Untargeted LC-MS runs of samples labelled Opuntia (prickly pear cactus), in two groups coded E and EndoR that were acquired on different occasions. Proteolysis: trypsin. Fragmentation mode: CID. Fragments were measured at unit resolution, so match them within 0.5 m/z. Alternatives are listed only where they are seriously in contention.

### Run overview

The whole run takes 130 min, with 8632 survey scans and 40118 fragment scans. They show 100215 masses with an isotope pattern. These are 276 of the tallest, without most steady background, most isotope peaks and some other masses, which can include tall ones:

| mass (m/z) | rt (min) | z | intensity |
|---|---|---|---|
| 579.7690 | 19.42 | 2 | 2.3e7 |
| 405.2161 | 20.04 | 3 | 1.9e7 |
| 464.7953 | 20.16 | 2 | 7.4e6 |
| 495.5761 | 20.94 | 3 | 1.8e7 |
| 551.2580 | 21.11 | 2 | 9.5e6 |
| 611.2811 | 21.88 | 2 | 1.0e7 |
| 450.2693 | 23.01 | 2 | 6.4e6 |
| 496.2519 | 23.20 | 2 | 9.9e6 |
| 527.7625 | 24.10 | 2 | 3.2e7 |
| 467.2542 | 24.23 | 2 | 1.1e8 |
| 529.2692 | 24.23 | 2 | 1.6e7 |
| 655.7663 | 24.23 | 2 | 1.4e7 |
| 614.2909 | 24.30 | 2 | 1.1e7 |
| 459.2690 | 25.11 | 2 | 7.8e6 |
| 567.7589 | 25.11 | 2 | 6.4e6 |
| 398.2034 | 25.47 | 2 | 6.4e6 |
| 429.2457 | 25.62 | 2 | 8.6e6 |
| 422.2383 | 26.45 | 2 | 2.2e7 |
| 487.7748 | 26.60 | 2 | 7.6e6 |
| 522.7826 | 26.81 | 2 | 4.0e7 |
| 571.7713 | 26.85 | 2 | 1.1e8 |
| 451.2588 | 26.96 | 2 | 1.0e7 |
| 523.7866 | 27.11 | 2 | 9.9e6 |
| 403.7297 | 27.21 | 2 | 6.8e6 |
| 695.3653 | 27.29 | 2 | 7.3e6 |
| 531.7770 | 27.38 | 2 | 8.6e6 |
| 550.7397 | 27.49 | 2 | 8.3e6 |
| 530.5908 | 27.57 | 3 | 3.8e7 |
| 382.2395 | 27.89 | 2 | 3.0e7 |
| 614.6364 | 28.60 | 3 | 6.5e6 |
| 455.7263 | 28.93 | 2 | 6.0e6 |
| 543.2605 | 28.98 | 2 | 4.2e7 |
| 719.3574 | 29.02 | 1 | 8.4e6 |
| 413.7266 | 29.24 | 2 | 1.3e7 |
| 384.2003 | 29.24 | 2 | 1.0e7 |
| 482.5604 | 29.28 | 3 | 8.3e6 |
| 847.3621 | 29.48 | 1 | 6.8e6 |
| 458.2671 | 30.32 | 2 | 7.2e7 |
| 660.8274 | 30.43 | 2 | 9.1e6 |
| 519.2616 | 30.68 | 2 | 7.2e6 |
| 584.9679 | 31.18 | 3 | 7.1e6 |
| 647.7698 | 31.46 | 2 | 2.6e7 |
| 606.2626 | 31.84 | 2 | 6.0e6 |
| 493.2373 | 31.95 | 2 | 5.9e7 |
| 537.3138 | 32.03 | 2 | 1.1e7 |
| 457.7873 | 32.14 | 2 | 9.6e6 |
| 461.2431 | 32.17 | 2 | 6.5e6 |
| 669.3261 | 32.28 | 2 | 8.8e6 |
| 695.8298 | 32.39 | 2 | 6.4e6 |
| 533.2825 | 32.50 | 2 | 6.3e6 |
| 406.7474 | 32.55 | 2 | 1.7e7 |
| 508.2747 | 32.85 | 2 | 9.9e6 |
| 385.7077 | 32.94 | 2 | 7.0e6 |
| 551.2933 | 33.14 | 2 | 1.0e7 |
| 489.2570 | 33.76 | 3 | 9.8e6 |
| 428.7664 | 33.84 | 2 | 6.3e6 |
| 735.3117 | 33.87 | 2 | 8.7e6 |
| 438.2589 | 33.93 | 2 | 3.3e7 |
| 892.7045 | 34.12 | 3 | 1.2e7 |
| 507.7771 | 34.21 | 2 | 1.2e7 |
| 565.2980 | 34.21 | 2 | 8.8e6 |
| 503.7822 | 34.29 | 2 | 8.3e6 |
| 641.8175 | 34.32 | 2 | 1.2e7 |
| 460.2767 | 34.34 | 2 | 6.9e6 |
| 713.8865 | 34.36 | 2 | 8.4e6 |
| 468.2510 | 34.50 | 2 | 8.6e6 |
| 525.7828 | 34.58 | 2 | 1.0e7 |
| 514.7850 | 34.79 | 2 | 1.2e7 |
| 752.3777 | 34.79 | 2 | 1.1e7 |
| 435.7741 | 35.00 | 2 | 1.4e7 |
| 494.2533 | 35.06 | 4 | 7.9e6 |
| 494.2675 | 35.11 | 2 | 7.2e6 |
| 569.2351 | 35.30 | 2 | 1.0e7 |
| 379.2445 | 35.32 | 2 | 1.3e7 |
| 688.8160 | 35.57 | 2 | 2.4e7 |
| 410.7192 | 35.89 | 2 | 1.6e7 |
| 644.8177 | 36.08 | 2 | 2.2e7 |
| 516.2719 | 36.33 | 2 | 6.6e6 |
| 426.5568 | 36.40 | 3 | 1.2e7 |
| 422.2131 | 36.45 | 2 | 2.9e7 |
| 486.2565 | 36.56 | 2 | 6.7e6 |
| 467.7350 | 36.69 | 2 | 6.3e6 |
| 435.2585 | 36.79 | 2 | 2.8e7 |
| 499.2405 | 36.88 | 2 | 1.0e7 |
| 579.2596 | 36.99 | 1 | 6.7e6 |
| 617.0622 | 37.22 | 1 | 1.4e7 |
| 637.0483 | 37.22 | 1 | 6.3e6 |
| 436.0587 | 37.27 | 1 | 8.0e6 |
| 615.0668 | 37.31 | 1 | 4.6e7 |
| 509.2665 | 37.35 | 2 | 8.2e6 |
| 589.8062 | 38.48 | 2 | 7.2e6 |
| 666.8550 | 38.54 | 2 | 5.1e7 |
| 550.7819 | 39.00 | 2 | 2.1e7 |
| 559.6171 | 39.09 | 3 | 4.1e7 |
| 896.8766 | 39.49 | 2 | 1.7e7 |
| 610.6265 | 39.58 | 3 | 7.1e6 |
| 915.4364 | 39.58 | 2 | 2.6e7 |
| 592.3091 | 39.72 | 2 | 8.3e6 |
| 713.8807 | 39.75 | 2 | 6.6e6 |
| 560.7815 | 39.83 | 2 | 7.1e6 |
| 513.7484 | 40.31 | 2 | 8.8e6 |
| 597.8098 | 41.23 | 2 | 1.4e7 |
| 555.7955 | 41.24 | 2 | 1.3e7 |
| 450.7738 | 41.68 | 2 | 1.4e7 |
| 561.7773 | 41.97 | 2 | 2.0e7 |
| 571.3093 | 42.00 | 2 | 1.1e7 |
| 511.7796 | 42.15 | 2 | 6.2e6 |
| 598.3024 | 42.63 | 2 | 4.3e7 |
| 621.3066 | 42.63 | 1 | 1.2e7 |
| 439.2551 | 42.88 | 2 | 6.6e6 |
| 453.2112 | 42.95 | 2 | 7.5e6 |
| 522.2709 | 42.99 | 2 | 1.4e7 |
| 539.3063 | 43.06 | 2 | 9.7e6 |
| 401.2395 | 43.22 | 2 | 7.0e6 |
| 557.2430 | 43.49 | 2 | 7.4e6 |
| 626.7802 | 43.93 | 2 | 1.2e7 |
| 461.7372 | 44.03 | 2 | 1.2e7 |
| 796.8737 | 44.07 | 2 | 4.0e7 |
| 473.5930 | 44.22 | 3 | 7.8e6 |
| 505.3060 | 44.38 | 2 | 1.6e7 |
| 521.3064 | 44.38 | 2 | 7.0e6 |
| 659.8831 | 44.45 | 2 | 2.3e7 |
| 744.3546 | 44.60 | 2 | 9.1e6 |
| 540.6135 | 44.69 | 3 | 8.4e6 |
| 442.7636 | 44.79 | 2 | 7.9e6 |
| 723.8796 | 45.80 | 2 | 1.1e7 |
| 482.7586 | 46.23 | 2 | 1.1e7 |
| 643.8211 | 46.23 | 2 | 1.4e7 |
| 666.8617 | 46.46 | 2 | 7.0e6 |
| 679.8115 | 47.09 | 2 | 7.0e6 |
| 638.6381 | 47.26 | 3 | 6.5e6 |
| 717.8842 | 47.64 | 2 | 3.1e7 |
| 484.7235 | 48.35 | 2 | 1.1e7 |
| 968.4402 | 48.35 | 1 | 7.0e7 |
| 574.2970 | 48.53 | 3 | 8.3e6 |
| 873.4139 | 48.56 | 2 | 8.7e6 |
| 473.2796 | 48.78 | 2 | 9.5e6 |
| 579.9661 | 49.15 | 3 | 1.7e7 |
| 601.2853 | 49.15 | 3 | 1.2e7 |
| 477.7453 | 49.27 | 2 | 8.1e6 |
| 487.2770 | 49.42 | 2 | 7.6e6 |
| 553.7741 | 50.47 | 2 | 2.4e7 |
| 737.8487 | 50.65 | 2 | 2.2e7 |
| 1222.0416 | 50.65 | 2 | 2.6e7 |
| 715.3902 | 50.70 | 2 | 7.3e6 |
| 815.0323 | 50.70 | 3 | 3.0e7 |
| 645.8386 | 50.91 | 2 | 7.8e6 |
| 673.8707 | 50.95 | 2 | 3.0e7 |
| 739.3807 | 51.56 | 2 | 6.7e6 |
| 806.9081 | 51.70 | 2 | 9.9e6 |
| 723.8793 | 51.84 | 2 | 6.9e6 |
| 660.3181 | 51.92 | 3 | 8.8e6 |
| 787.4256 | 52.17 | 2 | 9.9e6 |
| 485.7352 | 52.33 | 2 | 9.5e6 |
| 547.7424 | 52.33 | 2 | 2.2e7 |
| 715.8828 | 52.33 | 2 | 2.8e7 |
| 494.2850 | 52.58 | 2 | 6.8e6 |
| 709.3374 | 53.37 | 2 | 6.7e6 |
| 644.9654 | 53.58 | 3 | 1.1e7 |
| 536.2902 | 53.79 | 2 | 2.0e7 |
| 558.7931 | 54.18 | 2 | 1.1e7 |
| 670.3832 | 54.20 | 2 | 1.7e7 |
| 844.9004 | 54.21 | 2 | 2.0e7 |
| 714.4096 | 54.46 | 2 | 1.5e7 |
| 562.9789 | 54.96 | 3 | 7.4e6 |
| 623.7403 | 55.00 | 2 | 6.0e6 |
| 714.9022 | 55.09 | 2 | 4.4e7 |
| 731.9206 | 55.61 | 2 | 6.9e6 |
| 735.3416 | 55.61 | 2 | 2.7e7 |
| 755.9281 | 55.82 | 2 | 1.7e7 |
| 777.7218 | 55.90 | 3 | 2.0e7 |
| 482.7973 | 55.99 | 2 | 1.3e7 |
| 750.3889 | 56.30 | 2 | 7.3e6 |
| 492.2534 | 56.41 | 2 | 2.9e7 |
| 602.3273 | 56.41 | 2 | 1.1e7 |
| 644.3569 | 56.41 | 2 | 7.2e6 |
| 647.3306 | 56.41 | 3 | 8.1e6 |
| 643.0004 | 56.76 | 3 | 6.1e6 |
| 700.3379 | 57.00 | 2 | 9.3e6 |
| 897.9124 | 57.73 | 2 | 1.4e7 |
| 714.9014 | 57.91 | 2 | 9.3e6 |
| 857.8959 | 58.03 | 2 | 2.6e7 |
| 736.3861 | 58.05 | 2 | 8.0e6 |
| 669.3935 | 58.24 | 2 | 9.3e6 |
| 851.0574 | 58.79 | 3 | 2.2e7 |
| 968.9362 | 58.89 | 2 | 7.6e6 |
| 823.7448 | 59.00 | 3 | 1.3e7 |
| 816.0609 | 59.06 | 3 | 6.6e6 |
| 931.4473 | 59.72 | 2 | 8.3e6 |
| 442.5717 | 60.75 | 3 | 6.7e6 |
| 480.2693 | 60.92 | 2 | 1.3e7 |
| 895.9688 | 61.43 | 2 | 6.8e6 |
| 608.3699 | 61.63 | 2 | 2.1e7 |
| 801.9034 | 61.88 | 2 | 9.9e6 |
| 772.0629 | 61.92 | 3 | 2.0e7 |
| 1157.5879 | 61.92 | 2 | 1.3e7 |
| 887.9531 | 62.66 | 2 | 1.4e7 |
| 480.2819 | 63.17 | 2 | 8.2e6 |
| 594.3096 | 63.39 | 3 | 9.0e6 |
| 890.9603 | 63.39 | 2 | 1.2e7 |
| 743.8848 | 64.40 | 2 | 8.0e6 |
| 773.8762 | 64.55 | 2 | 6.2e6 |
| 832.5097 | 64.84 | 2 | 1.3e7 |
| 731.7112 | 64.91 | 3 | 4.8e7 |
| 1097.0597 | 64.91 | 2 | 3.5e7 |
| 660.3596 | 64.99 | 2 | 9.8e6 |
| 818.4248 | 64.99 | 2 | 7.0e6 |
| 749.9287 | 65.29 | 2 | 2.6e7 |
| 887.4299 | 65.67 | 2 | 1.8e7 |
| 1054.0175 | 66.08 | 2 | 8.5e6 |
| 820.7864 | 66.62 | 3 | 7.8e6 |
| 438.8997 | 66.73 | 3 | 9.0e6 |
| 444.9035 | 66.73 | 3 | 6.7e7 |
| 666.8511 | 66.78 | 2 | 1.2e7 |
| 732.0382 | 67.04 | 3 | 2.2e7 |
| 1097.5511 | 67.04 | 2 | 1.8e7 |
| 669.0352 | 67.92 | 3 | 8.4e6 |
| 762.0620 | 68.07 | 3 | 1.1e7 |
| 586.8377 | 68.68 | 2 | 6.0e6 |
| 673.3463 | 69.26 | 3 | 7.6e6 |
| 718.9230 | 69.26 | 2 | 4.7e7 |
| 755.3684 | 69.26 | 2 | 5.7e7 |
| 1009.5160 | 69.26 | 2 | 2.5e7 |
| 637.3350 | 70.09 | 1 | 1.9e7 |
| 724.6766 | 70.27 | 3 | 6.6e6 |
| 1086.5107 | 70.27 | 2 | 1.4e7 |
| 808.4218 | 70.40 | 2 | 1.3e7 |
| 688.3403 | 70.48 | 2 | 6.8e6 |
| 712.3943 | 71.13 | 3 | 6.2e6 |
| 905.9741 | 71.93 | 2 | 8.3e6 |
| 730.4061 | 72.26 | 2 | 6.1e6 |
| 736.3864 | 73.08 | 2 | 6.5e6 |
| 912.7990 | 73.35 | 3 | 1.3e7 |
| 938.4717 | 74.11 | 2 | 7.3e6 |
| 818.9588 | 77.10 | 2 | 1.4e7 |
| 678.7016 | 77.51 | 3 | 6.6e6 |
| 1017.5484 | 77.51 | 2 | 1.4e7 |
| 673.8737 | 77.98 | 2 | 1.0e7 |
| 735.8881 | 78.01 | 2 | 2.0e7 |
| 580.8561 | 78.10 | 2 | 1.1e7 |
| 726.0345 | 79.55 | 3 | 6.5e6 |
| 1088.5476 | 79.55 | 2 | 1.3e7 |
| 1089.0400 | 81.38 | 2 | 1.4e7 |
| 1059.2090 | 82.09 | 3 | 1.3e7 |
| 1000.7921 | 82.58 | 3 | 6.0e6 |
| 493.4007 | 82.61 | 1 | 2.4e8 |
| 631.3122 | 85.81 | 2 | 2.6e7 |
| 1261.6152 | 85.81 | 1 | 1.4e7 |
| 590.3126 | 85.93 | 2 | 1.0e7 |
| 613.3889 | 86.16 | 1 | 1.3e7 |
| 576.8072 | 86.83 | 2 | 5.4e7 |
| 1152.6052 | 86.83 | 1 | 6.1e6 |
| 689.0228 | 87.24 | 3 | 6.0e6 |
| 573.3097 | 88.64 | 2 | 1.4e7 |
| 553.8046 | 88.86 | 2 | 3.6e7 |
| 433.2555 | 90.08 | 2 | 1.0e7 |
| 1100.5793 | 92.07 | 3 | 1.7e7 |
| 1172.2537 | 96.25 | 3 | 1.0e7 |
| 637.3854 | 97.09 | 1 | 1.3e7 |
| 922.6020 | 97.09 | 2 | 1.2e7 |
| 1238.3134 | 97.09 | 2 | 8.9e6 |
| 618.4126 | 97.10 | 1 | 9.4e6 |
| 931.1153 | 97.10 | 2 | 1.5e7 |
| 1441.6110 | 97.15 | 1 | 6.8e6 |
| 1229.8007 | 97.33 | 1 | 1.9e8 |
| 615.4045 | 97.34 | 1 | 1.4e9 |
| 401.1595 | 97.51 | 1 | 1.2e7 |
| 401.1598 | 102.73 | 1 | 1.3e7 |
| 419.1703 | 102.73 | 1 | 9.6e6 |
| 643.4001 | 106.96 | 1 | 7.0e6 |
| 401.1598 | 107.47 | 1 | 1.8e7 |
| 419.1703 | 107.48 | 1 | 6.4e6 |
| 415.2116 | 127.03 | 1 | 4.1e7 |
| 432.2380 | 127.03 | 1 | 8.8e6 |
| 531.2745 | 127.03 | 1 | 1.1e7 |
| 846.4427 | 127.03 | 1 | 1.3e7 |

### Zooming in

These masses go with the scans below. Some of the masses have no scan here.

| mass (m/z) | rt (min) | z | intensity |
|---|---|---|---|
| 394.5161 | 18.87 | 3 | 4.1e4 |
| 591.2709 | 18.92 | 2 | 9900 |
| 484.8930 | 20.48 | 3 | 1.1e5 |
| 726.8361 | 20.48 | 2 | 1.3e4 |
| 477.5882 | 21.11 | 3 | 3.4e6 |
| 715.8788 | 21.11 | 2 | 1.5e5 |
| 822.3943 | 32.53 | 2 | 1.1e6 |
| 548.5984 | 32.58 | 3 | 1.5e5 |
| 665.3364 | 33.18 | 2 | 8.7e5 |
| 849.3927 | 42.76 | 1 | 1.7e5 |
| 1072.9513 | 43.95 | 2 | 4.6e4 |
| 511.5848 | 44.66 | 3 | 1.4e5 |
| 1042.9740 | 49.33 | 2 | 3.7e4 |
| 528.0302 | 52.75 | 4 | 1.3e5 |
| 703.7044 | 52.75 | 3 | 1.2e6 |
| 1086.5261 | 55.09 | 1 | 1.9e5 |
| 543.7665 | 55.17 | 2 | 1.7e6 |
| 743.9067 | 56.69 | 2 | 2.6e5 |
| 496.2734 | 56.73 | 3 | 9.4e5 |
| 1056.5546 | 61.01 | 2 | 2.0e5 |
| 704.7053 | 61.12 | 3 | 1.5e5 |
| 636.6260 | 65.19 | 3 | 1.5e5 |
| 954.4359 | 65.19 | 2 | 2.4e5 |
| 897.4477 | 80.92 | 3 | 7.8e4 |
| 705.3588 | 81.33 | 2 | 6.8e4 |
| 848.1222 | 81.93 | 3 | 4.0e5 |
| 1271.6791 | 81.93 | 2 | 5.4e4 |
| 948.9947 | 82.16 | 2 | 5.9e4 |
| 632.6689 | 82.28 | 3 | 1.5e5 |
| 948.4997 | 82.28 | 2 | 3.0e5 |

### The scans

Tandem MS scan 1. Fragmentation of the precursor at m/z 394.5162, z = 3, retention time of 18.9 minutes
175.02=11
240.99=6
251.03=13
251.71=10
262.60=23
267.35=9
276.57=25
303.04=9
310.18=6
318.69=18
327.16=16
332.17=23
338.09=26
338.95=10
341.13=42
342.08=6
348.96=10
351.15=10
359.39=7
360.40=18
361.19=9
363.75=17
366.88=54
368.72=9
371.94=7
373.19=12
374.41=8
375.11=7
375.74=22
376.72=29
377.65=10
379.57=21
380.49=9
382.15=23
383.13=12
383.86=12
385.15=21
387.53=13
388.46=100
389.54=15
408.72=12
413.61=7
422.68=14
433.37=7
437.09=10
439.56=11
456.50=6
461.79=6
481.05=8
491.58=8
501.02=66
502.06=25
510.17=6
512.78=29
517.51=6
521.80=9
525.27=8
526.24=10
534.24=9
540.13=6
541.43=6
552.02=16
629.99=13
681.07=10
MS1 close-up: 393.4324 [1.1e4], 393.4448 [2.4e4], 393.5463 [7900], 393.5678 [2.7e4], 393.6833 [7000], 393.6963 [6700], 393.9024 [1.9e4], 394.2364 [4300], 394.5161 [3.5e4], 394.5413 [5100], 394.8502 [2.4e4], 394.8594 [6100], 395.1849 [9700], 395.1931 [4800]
Peaks accounted for:
175.02,y1
240.99,b6²⁺
276.57,b7²⁺
338.09,y2
341.13,b8²⁺
351.15,y5²⁺
388.46,precursor-H2O³⁺
413.61,b9-H2O²⁺
422.68,b9²⁺
437.09,y7²⁺
481.05,b6
501.02,y3
502.06,y3 M+1
534.24,y9²⁺
552.02,b7
629.99,y4
681.07,b8
Shortlist:
1. GGGHTAAEYYR (85%)

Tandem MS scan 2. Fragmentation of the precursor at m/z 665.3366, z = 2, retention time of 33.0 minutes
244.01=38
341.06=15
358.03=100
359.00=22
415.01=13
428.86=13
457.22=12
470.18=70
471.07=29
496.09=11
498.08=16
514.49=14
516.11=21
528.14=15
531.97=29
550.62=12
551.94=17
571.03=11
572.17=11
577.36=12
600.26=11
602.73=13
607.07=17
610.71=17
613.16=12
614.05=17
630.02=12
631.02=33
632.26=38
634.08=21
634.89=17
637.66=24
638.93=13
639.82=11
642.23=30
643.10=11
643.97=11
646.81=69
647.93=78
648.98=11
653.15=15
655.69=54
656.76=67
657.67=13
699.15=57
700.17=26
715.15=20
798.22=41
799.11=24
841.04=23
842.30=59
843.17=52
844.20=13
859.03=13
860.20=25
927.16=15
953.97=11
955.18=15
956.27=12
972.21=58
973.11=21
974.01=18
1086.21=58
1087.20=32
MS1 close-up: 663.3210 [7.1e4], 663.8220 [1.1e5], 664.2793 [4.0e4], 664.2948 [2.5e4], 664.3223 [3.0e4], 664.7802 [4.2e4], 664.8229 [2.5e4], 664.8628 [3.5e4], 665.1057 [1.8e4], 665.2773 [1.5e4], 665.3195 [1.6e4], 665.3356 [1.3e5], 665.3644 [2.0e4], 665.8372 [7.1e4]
Peaks accounted for:
244.01,y2
358.03,y3
359.00,y3 M+1
457.22,y4
528.14,y5
531.97,b5
631.02,b6
642.23,y6
643.10,y6 M+1
699.15,y7
700.17,y7 M+1
798.22,y8
799.11,y8 M+1
927.16,y9
955.18,b10-NH3
972.21,b10
973.11,b10 M+1
1086.21,b11
1087.20,b11 M+1
Shortlist:
1. SDSLEVGNAVNPK (99%)

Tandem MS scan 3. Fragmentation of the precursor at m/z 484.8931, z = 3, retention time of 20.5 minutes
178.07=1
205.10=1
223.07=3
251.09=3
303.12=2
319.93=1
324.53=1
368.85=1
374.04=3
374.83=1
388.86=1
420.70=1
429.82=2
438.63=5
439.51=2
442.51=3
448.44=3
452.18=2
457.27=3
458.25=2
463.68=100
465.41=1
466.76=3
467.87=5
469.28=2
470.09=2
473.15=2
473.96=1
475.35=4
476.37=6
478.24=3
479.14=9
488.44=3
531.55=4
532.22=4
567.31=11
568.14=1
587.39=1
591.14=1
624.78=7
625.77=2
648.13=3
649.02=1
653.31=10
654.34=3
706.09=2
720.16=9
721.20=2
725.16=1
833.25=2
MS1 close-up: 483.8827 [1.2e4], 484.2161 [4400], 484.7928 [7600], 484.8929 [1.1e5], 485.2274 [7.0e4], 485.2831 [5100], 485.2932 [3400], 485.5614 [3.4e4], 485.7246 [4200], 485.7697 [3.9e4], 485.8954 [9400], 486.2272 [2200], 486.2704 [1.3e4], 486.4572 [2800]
Peaks accounted for:
438.63,y7²⁺
478.24,b5
479.14,precursor-H2O³⁺
488.44,y8²⁺
567.31,y10²⁺
624.78,y11²⁺
653.31,y12²⁺
Shortlist:
1. M(ox)GDASVEVTDEKR (99%)

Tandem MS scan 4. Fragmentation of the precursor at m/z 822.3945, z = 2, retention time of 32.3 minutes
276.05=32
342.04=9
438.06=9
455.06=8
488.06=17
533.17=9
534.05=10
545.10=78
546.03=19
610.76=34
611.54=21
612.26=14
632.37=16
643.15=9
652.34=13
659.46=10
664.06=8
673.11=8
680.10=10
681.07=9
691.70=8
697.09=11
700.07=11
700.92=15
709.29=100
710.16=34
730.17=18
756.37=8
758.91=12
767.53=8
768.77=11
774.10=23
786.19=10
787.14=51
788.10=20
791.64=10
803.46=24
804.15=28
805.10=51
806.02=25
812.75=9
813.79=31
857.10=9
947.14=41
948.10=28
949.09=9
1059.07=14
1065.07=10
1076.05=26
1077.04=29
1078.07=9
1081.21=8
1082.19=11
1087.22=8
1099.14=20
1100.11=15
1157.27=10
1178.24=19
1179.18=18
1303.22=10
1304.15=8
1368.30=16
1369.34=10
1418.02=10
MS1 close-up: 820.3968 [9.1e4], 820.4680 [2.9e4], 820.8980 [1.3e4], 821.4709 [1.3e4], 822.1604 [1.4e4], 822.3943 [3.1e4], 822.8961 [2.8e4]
Peaks accounted for:
276.05,y2
438.06,b5-NH3
455.06,b5
488.06,y4
545.10,y5
546.03,y5 M+1
652.34,y13²⁺
673.11,y6
680.10,b7-NH3
697.09,b7
709.29,y14²⁺
730.17,y7
787.14,y8
788.10,y8 M+1
857.10,b8
947.14,y9
948.10,y9 M+1
1076.05,y10
1081.21,b11-H2O
1099.14,b11
1100.11,b11 M+1
1303.22,y13
1304.15,y13 M+1
1368.30,b14
1369.34,b14 M+1
Shortlist:
1. IINGGLEC(cam)GGQGPDTR (99%)

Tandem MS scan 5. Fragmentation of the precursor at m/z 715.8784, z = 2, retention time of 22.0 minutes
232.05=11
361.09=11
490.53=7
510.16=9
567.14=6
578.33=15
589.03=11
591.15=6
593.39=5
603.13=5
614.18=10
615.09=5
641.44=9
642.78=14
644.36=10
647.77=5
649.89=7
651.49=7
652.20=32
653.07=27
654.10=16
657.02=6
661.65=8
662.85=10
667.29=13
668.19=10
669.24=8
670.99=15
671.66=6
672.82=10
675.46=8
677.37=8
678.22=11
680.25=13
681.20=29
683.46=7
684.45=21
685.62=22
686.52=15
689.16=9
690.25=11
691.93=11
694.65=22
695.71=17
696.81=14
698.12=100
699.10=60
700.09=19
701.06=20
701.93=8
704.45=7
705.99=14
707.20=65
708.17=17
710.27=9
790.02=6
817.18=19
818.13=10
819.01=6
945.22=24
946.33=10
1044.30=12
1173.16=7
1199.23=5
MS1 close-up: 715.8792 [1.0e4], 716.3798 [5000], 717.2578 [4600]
Peaks accounted for:
232.05,y2
361.09,y3
589.03,y5
614.18,b5
615.09,b5 M+1
652.20,y11²⁺
701.06,y6-NH3
701.93,y6-NH3 M+1
817.18,y7
818.13,y7 M+1
945.22,y8
946.33,y8 M+1
1044.30,y9
1199.23,b10
Shortlist:
1. KEEVKVEVEEGR (99%)

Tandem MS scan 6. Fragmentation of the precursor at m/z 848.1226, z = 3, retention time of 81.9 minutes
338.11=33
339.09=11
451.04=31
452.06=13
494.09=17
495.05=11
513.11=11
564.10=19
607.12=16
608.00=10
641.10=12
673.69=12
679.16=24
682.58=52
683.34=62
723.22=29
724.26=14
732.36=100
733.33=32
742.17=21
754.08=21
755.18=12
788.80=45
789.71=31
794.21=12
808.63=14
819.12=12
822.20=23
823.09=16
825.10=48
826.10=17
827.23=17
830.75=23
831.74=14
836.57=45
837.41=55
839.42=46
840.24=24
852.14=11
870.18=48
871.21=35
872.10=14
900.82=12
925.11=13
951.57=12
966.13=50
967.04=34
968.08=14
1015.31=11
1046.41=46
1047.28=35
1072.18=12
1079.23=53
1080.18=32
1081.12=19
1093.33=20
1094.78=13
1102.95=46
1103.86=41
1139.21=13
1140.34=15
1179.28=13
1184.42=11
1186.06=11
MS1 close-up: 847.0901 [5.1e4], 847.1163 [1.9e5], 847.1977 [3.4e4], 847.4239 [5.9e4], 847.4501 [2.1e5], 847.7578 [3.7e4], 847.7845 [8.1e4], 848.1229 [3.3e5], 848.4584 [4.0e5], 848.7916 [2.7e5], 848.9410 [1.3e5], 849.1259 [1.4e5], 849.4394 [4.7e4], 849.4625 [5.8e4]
Peaks accounted for:
338.11,y2
451.04,y3
452.06,y3 M+1
513.11,b6
564.10,y4
641.10,b7
679.16,y5
682.58,b14²⁺ or y12²⁺
732.36,b15²⁺
742.17,b8
788.80,b16²⁺ or y14²⁺
794.21,y6
836.57,y15²⁺
852.14,b9-H2O
870.18,b9
900.82,y16²⁺
951.57,y17²⁺
966.13,y8
967.04,y8 M+1
1015.31,y18²⁺
1046.41,b21²⁺
1072.18,y19²⁺
1079.23,y9
1080.18,y9 M+1
1102.95,b22²⁺
1179.28,b12
1184.42,b23²⁺
Shortlist:
1. AAVSALQTQPIVNAVIDGDDIIYR (99%)

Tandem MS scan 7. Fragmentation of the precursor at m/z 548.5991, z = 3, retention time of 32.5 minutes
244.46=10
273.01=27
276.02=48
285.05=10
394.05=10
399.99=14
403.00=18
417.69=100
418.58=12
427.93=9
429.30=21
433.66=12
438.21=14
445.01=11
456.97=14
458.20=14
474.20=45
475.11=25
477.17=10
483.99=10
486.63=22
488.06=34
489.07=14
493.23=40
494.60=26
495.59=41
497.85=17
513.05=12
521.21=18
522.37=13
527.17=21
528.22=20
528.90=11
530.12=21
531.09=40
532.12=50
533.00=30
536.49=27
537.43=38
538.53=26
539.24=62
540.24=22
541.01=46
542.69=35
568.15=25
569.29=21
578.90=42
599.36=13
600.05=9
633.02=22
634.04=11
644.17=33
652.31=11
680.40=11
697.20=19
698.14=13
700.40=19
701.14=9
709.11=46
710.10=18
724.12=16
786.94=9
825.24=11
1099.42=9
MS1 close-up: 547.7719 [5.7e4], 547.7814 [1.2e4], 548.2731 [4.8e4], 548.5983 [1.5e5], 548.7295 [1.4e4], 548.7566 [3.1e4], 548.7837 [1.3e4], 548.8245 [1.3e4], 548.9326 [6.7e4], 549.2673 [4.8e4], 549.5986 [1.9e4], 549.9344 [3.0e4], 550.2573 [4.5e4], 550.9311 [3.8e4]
Same neutral mass as scan 4, at another charge and at about the same time. Shared peaks include that scan's b7, b11, y2, y4, y13²⁺ and y14²⁺.
Peaks accounted for:
273.01,y5²⁺
276.02,y2
394.05,y8²⁺
429.30,b8²⁺
474.20,y9²⁺
488.06,y4
489.07,y4 M+1
527.17,y5-H2O
542.69,precursor-H2O³⁺
568.15,b6
578.90,b12²⁺
652.31,y13²⁺
697.20,b7
709.11,y14²⁺
1099.42,b11
Shortlist:
1. IINGGLEC(cam)GGQGPDTR (99%)

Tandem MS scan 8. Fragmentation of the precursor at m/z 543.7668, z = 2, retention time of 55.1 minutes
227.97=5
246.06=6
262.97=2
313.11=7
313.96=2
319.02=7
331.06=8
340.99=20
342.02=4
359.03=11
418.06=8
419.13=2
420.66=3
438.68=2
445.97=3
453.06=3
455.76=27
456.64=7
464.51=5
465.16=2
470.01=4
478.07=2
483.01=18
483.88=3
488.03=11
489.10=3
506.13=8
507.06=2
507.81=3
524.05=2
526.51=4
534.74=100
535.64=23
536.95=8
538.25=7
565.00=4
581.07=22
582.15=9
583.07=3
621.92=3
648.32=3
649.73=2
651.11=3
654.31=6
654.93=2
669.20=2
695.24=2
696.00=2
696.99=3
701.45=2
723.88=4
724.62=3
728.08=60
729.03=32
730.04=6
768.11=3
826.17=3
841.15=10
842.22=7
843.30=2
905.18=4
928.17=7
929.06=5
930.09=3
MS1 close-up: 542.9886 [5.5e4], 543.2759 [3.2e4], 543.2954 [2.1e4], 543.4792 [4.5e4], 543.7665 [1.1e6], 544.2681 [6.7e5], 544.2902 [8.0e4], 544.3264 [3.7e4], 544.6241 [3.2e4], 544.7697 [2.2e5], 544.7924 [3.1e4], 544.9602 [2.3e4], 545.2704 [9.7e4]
Peaks accounted for:
227.97,b3-H2O
246.06,b3
319.02,y2
331.06,a4
340.99,b4-H2O
359.03,b4
418.06,y3
419.13,y3 M+1
455.76,y7-H2O²⁺
488.03,b5-H2O
489.10,b5-H2O M+1
506.13,b5
507.06,b5 M+1
534.74,precursor-H2O²⁺
581.07,y4
582.15,y4 M+1
651.11,b6-H2O
669.20,b6
728.08,y5
729.03,y5 M+1
768.11,b7
841.15,y6
905.18,b8
Shortlist:
1. TGSIFYVHY (99%)

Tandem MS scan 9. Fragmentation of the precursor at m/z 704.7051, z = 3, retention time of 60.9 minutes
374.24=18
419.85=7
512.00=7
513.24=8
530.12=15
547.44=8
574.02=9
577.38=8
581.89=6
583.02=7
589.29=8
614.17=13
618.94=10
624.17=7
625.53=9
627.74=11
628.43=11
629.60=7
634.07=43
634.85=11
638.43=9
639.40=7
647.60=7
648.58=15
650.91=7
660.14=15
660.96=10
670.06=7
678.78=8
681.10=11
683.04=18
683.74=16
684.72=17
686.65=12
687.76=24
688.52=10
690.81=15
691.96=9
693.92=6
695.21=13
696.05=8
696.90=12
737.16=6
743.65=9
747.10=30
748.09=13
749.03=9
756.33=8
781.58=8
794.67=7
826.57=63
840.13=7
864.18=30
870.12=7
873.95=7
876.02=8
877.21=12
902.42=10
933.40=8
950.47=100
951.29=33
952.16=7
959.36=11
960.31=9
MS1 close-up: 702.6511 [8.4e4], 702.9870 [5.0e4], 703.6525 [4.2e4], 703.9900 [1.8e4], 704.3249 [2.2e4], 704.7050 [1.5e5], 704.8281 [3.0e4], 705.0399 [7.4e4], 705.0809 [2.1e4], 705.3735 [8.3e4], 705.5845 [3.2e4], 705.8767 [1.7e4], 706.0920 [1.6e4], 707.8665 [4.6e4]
Peaks accounted for:
618.94,b13²⁺
950.47,y19²⁺
Shortlist:
1. VIPSGGIIVLTDAEPNTC(cam)GAK (40%)

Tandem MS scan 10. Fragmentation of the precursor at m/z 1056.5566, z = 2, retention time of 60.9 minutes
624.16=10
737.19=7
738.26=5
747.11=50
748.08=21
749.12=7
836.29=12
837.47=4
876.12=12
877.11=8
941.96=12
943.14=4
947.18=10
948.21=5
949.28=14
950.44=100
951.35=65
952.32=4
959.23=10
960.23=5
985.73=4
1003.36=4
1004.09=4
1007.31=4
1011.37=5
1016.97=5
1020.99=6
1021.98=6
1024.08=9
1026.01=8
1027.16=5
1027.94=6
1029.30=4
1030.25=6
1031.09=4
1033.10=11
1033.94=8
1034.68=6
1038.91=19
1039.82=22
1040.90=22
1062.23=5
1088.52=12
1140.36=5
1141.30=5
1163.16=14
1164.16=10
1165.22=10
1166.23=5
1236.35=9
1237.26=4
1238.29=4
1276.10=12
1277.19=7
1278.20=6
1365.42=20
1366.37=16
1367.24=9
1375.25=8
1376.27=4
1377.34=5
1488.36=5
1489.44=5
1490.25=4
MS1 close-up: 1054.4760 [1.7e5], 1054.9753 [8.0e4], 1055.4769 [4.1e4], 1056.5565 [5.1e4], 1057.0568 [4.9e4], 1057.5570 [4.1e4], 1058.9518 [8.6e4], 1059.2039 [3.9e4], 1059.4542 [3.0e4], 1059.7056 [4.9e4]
Peaks accounted for:
624.16,b7
737.19,b8
747.11,y7
748.08,y7 M+1
836.29,b9
837.47,b9 M+1
876.12,y8
877.11,y8 M+1
947.18,y9
948.21,y9 M+1
949.28,b10
950.44,y19²⁺
1062.23,y10
1163.16,y11
1164.16,y11 M+1
1236.35,b13
1237.26,b13 M+1
1276.10,y12
1277.19,y12 M+1
1365.42,b14
1366.37,b14 M+1
1375.25,y13
1376.27,y13 M+1
1488.36,y14
1489.44,y14 M+1
Shortlist:
1. VIPSGGIIVLTDAEPNTC(cam)GAK (99%)

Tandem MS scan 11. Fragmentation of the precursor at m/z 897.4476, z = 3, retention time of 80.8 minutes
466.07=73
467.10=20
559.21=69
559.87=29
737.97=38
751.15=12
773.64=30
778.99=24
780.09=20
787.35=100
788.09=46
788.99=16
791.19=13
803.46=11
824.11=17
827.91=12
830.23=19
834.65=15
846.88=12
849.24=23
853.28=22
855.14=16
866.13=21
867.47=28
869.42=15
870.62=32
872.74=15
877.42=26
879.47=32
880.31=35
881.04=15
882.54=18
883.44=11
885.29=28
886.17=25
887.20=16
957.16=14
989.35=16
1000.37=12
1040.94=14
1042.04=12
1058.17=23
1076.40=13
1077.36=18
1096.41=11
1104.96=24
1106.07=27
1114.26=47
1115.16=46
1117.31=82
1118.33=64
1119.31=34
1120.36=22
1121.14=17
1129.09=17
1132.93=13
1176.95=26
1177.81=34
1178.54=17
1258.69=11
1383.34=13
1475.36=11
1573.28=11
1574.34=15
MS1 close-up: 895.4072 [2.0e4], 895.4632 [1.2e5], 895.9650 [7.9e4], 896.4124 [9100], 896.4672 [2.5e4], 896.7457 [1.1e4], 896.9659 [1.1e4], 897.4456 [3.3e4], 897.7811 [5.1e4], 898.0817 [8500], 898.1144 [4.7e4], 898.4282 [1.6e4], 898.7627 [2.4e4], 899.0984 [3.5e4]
Peaks accounted for:
559.21,y9²⁺ or b10²⁺
737.97,b13²⁺
787.35,y13²⁺ or b14²⁺
855.14,a8
1040.94,y18²⁺
1076.40,y19²⁺
1117.31,y9 or b10
1132.93,y20²⁺
1176.95,b21²⁺
1258.69,b22²⁺
Shortlist:
1. DFYIAGESYAGHYVPQLSQLIYR (99%)

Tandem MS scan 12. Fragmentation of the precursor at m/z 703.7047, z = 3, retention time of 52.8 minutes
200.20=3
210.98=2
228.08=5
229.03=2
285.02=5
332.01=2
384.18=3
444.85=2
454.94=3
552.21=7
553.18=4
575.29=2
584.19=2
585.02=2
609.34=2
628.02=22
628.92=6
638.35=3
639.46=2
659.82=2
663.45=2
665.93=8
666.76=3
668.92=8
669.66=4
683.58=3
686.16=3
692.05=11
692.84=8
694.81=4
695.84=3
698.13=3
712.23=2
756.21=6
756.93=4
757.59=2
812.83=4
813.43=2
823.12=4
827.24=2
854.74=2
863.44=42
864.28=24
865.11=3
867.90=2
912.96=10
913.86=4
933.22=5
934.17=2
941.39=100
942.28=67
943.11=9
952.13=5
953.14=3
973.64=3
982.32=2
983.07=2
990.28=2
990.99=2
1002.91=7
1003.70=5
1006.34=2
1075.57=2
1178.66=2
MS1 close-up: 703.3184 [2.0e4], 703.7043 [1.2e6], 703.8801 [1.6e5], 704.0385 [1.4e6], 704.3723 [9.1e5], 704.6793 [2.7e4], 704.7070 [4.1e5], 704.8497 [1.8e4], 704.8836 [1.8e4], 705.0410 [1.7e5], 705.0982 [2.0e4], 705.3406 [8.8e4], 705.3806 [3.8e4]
Peaks accounted for:
200.20,a2
285.02,b3
384.18,b4
628.02,y17³⁺
638.35,y11²⁺
812.83,y14²⁺
863.44,y15²⁺
912.96,y16²⁺
941.39,y17²⁺
Shortlist:
1. NLGVTLVHGDLYDHESLVK (99%)

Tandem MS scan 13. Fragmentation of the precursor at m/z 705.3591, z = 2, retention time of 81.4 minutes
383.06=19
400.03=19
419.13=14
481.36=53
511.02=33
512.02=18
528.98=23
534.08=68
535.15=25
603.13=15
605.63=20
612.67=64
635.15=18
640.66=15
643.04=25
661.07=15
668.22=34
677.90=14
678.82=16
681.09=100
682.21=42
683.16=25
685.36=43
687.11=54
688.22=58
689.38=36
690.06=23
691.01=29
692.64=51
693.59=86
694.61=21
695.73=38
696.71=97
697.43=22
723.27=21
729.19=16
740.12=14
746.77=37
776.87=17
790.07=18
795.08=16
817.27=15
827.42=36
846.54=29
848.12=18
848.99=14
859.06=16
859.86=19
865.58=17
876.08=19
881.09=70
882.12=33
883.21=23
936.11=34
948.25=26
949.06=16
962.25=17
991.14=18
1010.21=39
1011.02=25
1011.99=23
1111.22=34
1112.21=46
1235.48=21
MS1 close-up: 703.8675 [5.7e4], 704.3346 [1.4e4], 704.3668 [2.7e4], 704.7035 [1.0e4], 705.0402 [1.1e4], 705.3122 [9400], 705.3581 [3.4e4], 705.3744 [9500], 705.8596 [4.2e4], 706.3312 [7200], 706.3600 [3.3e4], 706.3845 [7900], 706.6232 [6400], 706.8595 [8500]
Peaks accounted for:
400.03,b4
419.13,y3
511.02,b5-H2O
528.98,b5
534.08,y4
535.15,y4 M+1
612.67,y10²⁺
681.09,y5
682.21,y5 M+1
729.19,b7
876.08,b8
881.09,y7
882.12,y7 M+1
991.14,b9
1010.21,y8
1011.02,y8 M+1
1111.22,y9
1235.48,b11
Shortlist:
1. ANLTESLFDLMR (99%)

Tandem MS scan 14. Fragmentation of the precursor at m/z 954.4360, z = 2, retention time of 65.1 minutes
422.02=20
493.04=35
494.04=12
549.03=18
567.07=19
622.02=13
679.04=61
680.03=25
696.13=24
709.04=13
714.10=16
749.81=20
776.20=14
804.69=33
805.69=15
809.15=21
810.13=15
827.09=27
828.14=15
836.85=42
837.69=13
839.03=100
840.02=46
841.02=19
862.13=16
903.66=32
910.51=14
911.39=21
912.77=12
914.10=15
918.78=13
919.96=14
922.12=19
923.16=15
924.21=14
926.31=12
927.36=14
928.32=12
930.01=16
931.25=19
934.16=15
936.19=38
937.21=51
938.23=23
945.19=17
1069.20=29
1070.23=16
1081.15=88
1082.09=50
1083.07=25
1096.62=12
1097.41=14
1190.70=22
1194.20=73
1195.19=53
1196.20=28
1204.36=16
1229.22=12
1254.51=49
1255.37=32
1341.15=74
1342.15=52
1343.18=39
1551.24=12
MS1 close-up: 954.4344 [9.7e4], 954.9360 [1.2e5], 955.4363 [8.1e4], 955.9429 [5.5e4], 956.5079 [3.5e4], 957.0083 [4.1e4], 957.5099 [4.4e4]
Peaks accounted for:
422.02,y3
493.04,y4
494.04,y4 M+1
549.03,b6-H2O
567.07,b6
622.02,y5
679.04,y6
680.03,y6 M+1
696.13,b7-H2O
714.10,b7
776.20,y13²⁺
804.69,y14²⁺
809.15,b8-H2O
827.09,b8
828.14,b8 M+1
839.03,y7
840.02,y7 M+1
862.13,y15²⁺
934.16,y8-H2O
945.19,precursor-H2O²⁺
1069.20,b10
1070.23,b10 M+1
1081.15,y9
1082.09,y9 M+1
1194.20,y10
1195.19,y10 M+1
1229.22,b11
1341.15,y11
1342.15,y11 M+1
1551.24,y13
Shortlist:
1. SPDGPIFLEIC(cam)GEASC(cam)R (99%)

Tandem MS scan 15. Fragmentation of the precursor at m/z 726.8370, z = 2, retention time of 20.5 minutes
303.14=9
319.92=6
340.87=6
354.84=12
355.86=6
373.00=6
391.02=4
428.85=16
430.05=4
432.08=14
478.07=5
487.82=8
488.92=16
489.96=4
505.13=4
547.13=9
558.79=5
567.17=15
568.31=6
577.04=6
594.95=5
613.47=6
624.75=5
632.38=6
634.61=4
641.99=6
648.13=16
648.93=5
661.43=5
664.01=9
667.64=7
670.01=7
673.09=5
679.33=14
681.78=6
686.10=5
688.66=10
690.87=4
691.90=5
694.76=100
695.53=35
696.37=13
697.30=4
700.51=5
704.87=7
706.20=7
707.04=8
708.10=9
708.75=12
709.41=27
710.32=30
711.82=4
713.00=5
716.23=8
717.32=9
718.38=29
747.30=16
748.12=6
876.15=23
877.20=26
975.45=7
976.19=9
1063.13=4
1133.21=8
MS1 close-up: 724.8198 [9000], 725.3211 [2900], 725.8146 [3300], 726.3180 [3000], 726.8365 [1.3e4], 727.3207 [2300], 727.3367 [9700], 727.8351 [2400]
Same neutral mass as scan 3, at another charge and at about the same time. The peaks in common include scan 3's b5, y10²⁺ and y11²⁺.
Peaks accounted for:
303.14,y2
319.92,b3
373.00,b4-H2O
391.02,b4
432.08,y3
478.07,b5
547.13,y4
567.17,y10²⁺
577.04,b6
624.75,y11²⁺
648.13,y5
706.20,b7
747.30,y6
748.12,y6 M+1
975.45,y8
Shortlist:
1. M(ox)GDASVEVTDEKR (99%)

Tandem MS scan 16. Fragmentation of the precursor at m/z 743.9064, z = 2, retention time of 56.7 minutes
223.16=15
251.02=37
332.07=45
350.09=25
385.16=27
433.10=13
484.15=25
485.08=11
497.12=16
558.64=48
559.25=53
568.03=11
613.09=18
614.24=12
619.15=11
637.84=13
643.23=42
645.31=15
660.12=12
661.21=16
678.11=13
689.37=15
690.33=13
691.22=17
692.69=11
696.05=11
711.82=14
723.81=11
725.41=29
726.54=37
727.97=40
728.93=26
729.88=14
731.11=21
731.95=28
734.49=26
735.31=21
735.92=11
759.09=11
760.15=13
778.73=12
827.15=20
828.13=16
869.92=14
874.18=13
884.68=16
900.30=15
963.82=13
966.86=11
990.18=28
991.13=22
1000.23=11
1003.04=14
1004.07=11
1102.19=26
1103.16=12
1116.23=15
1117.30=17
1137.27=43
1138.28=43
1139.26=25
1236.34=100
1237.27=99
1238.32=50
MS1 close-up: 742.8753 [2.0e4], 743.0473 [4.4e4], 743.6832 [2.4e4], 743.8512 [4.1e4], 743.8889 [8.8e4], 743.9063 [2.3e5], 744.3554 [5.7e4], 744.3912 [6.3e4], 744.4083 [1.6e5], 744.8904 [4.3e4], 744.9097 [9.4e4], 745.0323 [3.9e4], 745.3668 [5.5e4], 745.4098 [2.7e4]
Peaks accounted for:
251.02,b2
332.07,b3-H2O
350.09,b3
385.16,y3
484.15,y4
497.12,b4
613.09,y5
660.12,b5
727.97,y6
734.49,precursor-H2O²⁺
759.09,b6
827.15,y7
874.18,b7
990.18,y8
991.13,y8 M+1
1003.04,b8
1004.07,b8 M+1
1102.19,b9
1103.16,b9 M+1
1137.27,y9
1236.34,y10
Shortlist:
1. HIVFYVDEVPIR (99%)

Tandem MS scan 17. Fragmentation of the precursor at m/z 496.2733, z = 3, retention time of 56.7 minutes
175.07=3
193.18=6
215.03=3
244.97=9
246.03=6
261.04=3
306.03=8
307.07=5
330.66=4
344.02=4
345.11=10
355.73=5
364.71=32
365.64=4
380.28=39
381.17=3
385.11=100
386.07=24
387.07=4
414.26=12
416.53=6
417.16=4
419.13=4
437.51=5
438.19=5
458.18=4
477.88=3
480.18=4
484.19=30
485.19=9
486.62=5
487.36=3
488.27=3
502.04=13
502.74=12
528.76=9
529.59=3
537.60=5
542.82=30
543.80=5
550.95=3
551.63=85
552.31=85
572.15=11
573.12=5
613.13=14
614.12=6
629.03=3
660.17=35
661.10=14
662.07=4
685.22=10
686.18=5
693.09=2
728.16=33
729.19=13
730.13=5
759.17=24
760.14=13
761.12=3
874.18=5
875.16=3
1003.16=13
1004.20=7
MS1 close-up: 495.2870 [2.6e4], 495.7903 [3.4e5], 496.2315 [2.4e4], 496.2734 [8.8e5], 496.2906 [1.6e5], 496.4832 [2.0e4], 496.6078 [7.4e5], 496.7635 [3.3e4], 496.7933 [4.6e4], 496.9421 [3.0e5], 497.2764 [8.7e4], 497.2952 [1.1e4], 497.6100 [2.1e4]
The same neutral mass as scan 16, in a different charge state and at about the same time. The peaks in common include that scan's b5, b6, b7, b8, y3, y4, y5 and y6.
Peaks accounted for:
364.71,y6²⁺
380.28,b6²⁺
385.11,y3
386.07,y3 M+1
414.26,y7²⁺
437.51,b7²⁺
484.19,y4
485.19,y4 M+1
502.04,b8²⁺
542.82,b9-H2O²⁺
551.63,b9²⁺
613.13,y5
614.12,y5 M+1
660.17,b5
661.10,b5 M+1
728.16,y6
729.19,y6 M+1
759.17,b6
760.14,b6 M+1
874.18,b7
875.16,b7 M+1
1003.16,b8
1004.20,b8 M+1
Shortlist:
1. HIVFYVDEVPIR (99%)

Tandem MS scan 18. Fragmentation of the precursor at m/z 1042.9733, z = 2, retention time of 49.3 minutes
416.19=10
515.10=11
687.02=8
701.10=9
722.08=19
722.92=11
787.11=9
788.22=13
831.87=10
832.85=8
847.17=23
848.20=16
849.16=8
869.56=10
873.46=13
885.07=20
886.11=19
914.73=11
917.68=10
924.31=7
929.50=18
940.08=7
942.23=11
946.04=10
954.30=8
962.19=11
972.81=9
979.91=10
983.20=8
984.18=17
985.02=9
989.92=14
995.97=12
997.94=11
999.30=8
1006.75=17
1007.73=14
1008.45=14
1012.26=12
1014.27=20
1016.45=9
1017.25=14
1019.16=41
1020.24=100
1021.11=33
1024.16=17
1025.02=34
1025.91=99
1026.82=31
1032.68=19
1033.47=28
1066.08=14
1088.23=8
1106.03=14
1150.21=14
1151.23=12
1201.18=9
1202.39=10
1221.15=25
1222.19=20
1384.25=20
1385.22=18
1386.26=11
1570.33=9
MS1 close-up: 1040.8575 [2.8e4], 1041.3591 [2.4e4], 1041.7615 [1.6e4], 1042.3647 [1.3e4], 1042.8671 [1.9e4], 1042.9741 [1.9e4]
Peaks accounted for:
416.19,y3
515.10,y4
687.02,y6
701.10,b7
847.17,y7
848.20,y7 M+1
962.19,y8
1019.16,y9
1033.47,precursor-H2O²⁺
1066.08,b10
1150.21,y10
1151.23,y10 M+1
1221.15,y11 or b12-NH3
1384.25,y12
1385.22,y12 M+1
1570.33,b15
Shortlist:
1. VEGSDNVYAMGDC(cam)ATVIQR (99%)

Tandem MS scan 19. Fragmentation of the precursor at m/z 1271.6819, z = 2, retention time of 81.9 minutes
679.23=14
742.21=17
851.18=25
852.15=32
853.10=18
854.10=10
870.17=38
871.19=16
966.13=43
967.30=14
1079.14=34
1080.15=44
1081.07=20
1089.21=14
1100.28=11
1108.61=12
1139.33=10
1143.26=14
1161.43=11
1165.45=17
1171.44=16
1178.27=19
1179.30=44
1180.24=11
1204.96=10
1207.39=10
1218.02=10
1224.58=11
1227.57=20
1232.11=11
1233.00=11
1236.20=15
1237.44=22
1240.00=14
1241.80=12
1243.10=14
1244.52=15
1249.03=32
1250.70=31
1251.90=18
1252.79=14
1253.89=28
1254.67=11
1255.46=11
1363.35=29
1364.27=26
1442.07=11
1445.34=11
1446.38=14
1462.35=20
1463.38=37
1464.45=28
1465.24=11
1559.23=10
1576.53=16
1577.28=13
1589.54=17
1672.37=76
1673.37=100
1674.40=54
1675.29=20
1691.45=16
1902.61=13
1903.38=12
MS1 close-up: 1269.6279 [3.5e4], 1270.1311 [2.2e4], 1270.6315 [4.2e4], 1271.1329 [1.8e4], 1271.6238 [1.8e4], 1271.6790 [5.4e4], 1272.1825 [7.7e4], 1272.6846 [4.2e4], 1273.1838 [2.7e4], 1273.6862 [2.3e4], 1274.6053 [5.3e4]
The same neutral mass as scan 6, at another charge and at about the same time. Shared peaks include that scan's b8, b9, b12, y5, y8 and y9.
Peaks accounted for:
679.23,y5
742.21,b8
851.18,y7
852.15,b9-H2O
870.17,b9
871.19,b9 M+1
966.13,y8
1079.14,y9
1080.15,b11
1081.07,b11 M+1
1161.43,b12-H2O
1178.27,y10
1179.30,b12
1180.24,b12 M+1
1236.20,y23²⁺
1363.35,y12
1364.27,y12 M+1
1445.34,y13-NH3 or b15-H2O
1462.35,y13
1463.38,b15
1464.45,b15 M+1
1576.53,b16
1691.45,b17
Shortlist:
1. AAVSALQTQPIVNAVIDGDDIIYR (90%)

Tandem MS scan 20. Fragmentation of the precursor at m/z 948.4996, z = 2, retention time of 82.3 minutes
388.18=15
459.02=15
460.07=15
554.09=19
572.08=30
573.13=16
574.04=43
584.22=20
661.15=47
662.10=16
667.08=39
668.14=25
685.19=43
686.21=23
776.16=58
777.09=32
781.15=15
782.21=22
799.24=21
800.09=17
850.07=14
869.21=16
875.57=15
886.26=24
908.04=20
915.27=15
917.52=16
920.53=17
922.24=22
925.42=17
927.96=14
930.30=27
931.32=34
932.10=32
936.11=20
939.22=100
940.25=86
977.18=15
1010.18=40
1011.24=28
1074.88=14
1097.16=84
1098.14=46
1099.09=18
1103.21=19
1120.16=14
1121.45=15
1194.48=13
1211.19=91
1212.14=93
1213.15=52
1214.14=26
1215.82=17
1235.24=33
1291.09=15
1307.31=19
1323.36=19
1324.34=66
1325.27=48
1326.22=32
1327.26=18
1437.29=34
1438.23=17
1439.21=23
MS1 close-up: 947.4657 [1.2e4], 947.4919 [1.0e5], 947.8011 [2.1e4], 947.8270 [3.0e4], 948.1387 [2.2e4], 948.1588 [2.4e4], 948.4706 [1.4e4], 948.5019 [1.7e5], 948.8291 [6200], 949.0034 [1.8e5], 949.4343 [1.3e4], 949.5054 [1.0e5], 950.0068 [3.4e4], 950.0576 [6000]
Peaks accounted for:
459.02,b4
554.09,b5-H2O
572.08,b5
574.04,y4
661.15,y5
662.10,y5 M+1
667.08,b6-H2O
685.19,b6
686.21,b6 M+1
776.16,y6
777.09,y6 M+1
781.15,b7-H2O
782.21,b7-NH3
799.24,b7
869.21,b8-NH3
886.26,b8
922.24,y7-NH3
1010.18,y8
1011.24,y8 M+1
1097.16,y9
1098.14,y9 M+1
1103.21,b10-NH3
1211.19,y10
1235.24,b11
1307.31,y11-NH3
1324.34,y11
1325.27,y11 M+1
1437.29,y12
1438.23,y12 M+1
Shortlist:
1. TPLFLLNSAYDSWQIK (99%)

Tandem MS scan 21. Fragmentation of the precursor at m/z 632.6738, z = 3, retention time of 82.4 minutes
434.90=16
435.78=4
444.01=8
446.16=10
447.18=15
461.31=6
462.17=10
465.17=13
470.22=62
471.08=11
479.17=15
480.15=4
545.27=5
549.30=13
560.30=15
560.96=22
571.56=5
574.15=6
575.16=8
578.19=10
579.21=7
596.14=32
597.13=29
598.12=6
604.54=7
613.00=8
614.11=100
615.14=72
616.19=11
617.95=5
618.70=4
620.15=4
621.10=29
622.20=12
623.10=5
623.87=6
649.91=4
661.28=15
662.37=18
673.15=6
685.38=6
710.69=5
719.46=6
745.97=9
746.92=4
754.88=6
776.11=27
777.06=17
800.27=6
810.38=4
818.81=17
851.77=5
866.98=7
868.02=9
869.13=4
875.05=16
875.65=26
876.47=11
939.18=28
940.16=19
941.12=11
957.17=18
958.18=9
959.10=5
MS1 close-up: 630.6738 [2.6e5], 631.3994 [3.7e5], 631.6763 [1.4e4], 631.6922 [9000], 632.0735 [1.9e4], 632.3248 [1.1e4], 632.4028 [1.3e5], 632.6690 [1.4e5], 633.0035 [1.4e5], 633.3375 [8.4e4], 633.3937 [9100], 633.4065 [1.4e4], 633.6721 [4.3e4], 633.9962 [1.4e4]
Same neutral mass as scan 20, at another charge and at about the same time. Recurring here: that scan's b6, y4, y5 and y6.
Peaks accounted for:
470.22,b9-H2O²⁺ or y7²⁺
479.17,b9²⁺
549.30,y9²⁺
574.15,y4
661.28,y5
685.38,b6
776.11,y6
777.06,y6 M+1
818.81,b14²⁺
939.18,y7
940.16,y7 M+1
957.17,b9
958.18,b9 M+1
Shortlist:
1. TPLFLLNSAYDSWQIK (90%)

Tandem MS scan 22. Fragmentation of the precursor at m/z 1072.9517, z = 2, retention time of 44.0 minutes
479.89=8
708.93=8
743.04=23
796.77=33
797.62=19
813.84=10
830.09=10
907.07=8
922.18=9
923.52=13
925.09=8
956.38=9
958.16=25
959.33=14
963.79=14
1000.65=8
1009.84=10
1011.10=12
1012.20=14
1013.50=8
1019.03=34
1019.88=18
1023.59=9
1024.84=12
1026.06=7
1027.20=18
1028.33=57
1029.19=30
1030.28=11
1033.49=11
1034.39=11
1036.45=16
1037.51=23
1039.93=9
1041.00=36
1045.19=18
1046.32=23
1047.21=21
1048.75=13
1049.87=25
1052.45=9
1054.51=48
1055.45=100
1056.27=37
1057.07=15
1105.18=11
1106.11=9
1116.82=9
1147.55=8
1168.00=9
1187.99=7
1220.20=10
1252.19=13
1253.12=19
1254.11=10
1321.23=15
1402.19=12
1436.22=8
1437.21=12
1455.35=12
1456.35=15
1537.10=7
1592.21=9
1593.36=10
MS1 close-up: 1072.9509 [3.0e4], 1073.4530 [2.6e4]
Peaks accounted for:
479.89,y4
708.93,y6
743.04,b7
830.09,b8
907.07,y8-H2O
925.09,y8
958.16,b9
959.33,b9 M+1
963.79,b17²⁺
1028.33,b18²⁺
1039.93,y9
1105.18,b10
1106.11,b10 M+1
1220.20,b11
1321.23,b12
1402.19,y12
1436.22,b13
Shortlist:
1. RGSAANWSQFDTDTQM(ox)NEA (99%)

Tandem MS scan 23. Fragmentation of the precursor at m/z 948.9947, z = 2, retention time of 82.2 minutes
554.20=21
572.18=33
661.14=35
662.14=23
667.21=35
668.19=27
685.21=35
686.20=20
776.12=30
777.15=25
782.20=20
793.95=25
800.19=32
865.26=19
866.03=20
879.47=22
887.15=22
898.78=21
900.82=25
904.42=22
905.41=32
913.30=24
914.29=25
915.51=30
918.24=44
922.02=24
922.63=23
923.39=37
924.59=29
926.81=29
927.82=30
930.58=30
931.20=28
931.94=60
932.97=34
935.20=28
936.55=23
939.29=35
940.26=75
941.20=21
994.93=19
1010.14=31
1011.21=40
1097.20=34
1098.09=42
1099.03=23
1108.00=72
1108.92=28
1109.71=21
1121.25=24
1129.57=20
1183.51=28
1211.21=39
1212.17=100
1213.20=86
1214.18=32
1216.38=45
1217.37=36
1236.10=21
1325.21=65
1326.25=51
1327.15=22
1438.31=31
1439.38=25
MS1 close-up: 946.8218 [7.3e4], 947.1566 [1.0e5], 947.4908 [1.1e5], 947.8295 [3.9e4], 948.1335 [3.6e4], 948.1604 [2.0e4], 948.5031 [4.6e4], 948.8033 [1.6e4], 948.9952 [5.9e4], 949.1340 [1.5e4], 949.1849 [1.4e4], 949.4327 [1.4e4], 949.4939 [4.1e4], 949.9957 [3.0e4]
Against scan 21, the neutral mass is about 0.98 Da heavier. Shared peaks include that scan's b6, y5, y6 and y7.
Peaks accounted for:
554.20,b5-H2O
572.18,b5
661.14,y5
667.21,b6-H2O
685.21,b6
686.20,b6 M+1
776.12,y6
782.20,b7-H2O
800.19,b7
887.15,b8
939.29,y7
1010.14,y8
1097.20,y9
1121.25,b10
1212.17,y10
1213.20,y10 M+1
1325.21,y11
1326.25,y11 M+1
1438.31,y12
1439.38,y12 M+1
Shortlist:
1. TPLFLLN(deam)SAYDSWQIK (70%)
2. TPLFLLNSAYDSWQ(deam)IK (20%)

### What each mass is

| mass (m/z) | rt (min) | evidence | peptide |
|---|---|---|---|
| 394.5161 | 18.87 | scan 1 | GGGHTAAEYYR |
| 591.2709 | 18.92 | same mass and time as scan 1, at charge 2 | GGGHTAAEYYR |
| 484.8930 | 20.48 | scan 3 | M(ox)GDASVEVTDEKR |
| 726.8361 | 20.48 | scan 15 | M(ox)GDASVEVTDEKR |
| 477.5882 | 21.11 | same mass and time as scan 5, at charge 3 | KEEVKVEVEEGR |
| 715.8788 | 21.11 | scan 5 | KEEVKVEVEEGR |
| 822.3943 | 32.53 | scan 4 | IINGGLEC(cam)GGQGPDTR |
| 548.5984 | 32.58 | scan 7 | IINGGLEC(cam)GGQGPDTR |
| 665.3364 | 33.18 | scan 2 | SDSLEVGNAVNPK |
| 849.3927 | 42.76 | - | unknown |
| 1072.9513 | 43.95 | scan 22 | RGSAANWSQFDTDTQM(ox)NEA |
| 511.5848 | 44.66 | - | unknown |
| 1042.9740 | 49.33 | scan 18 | VEGSDNVYAMGDC(cam)ATVIQR |
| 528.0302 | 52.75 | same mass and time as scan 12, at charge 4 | NLGVTLVHGDLYDHESLVK |
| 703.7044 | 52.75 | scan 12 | NLGVTLVHGDLYDHESLVK |
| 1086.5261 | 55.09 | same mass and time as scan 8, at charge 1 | TGSIFYVHY |
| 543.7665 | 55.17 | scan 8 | TGSIFYVHY |
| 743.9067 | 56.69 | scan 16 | HIVFYVDEVPIR |
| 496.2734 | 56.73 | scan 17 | HIVFYVDEVPIR |
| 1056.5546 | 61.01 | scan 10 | VIPSGGIIVLTDAEPNTC(cam)GAK |
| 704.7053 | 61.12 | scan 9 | VIPSGGIIVLTDAEPNTC(cam)GAK (only a guess) |
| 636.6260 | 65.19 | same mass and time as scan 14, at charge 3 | SPDGPIFLEIC(cam)GEASC(cam)R |
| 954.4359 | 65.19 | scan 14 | SPDGPIFLEIC(cam)GEASC(cam)R |
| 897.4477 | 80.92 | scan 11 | DFYIAGESYAGHYVPQLSQLIYR |
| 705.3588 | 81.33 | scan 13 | ANLTESLFDLMR |
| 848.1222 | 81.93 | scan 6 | AAVSALQTQPIVNAVIDGDDIIYR |
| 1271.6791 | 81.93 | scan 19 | AAVSALQTQPIVNAVIDGDDIIYR |
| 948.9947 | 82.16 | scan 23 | TPLFLLN(deam)SAYDSWQIK (site uncertain) |
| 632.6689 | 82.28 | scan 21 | TPLFLLNSAYDSWQIK |
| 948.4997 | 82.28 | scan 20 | TPLFLLNSAYDSWQIK |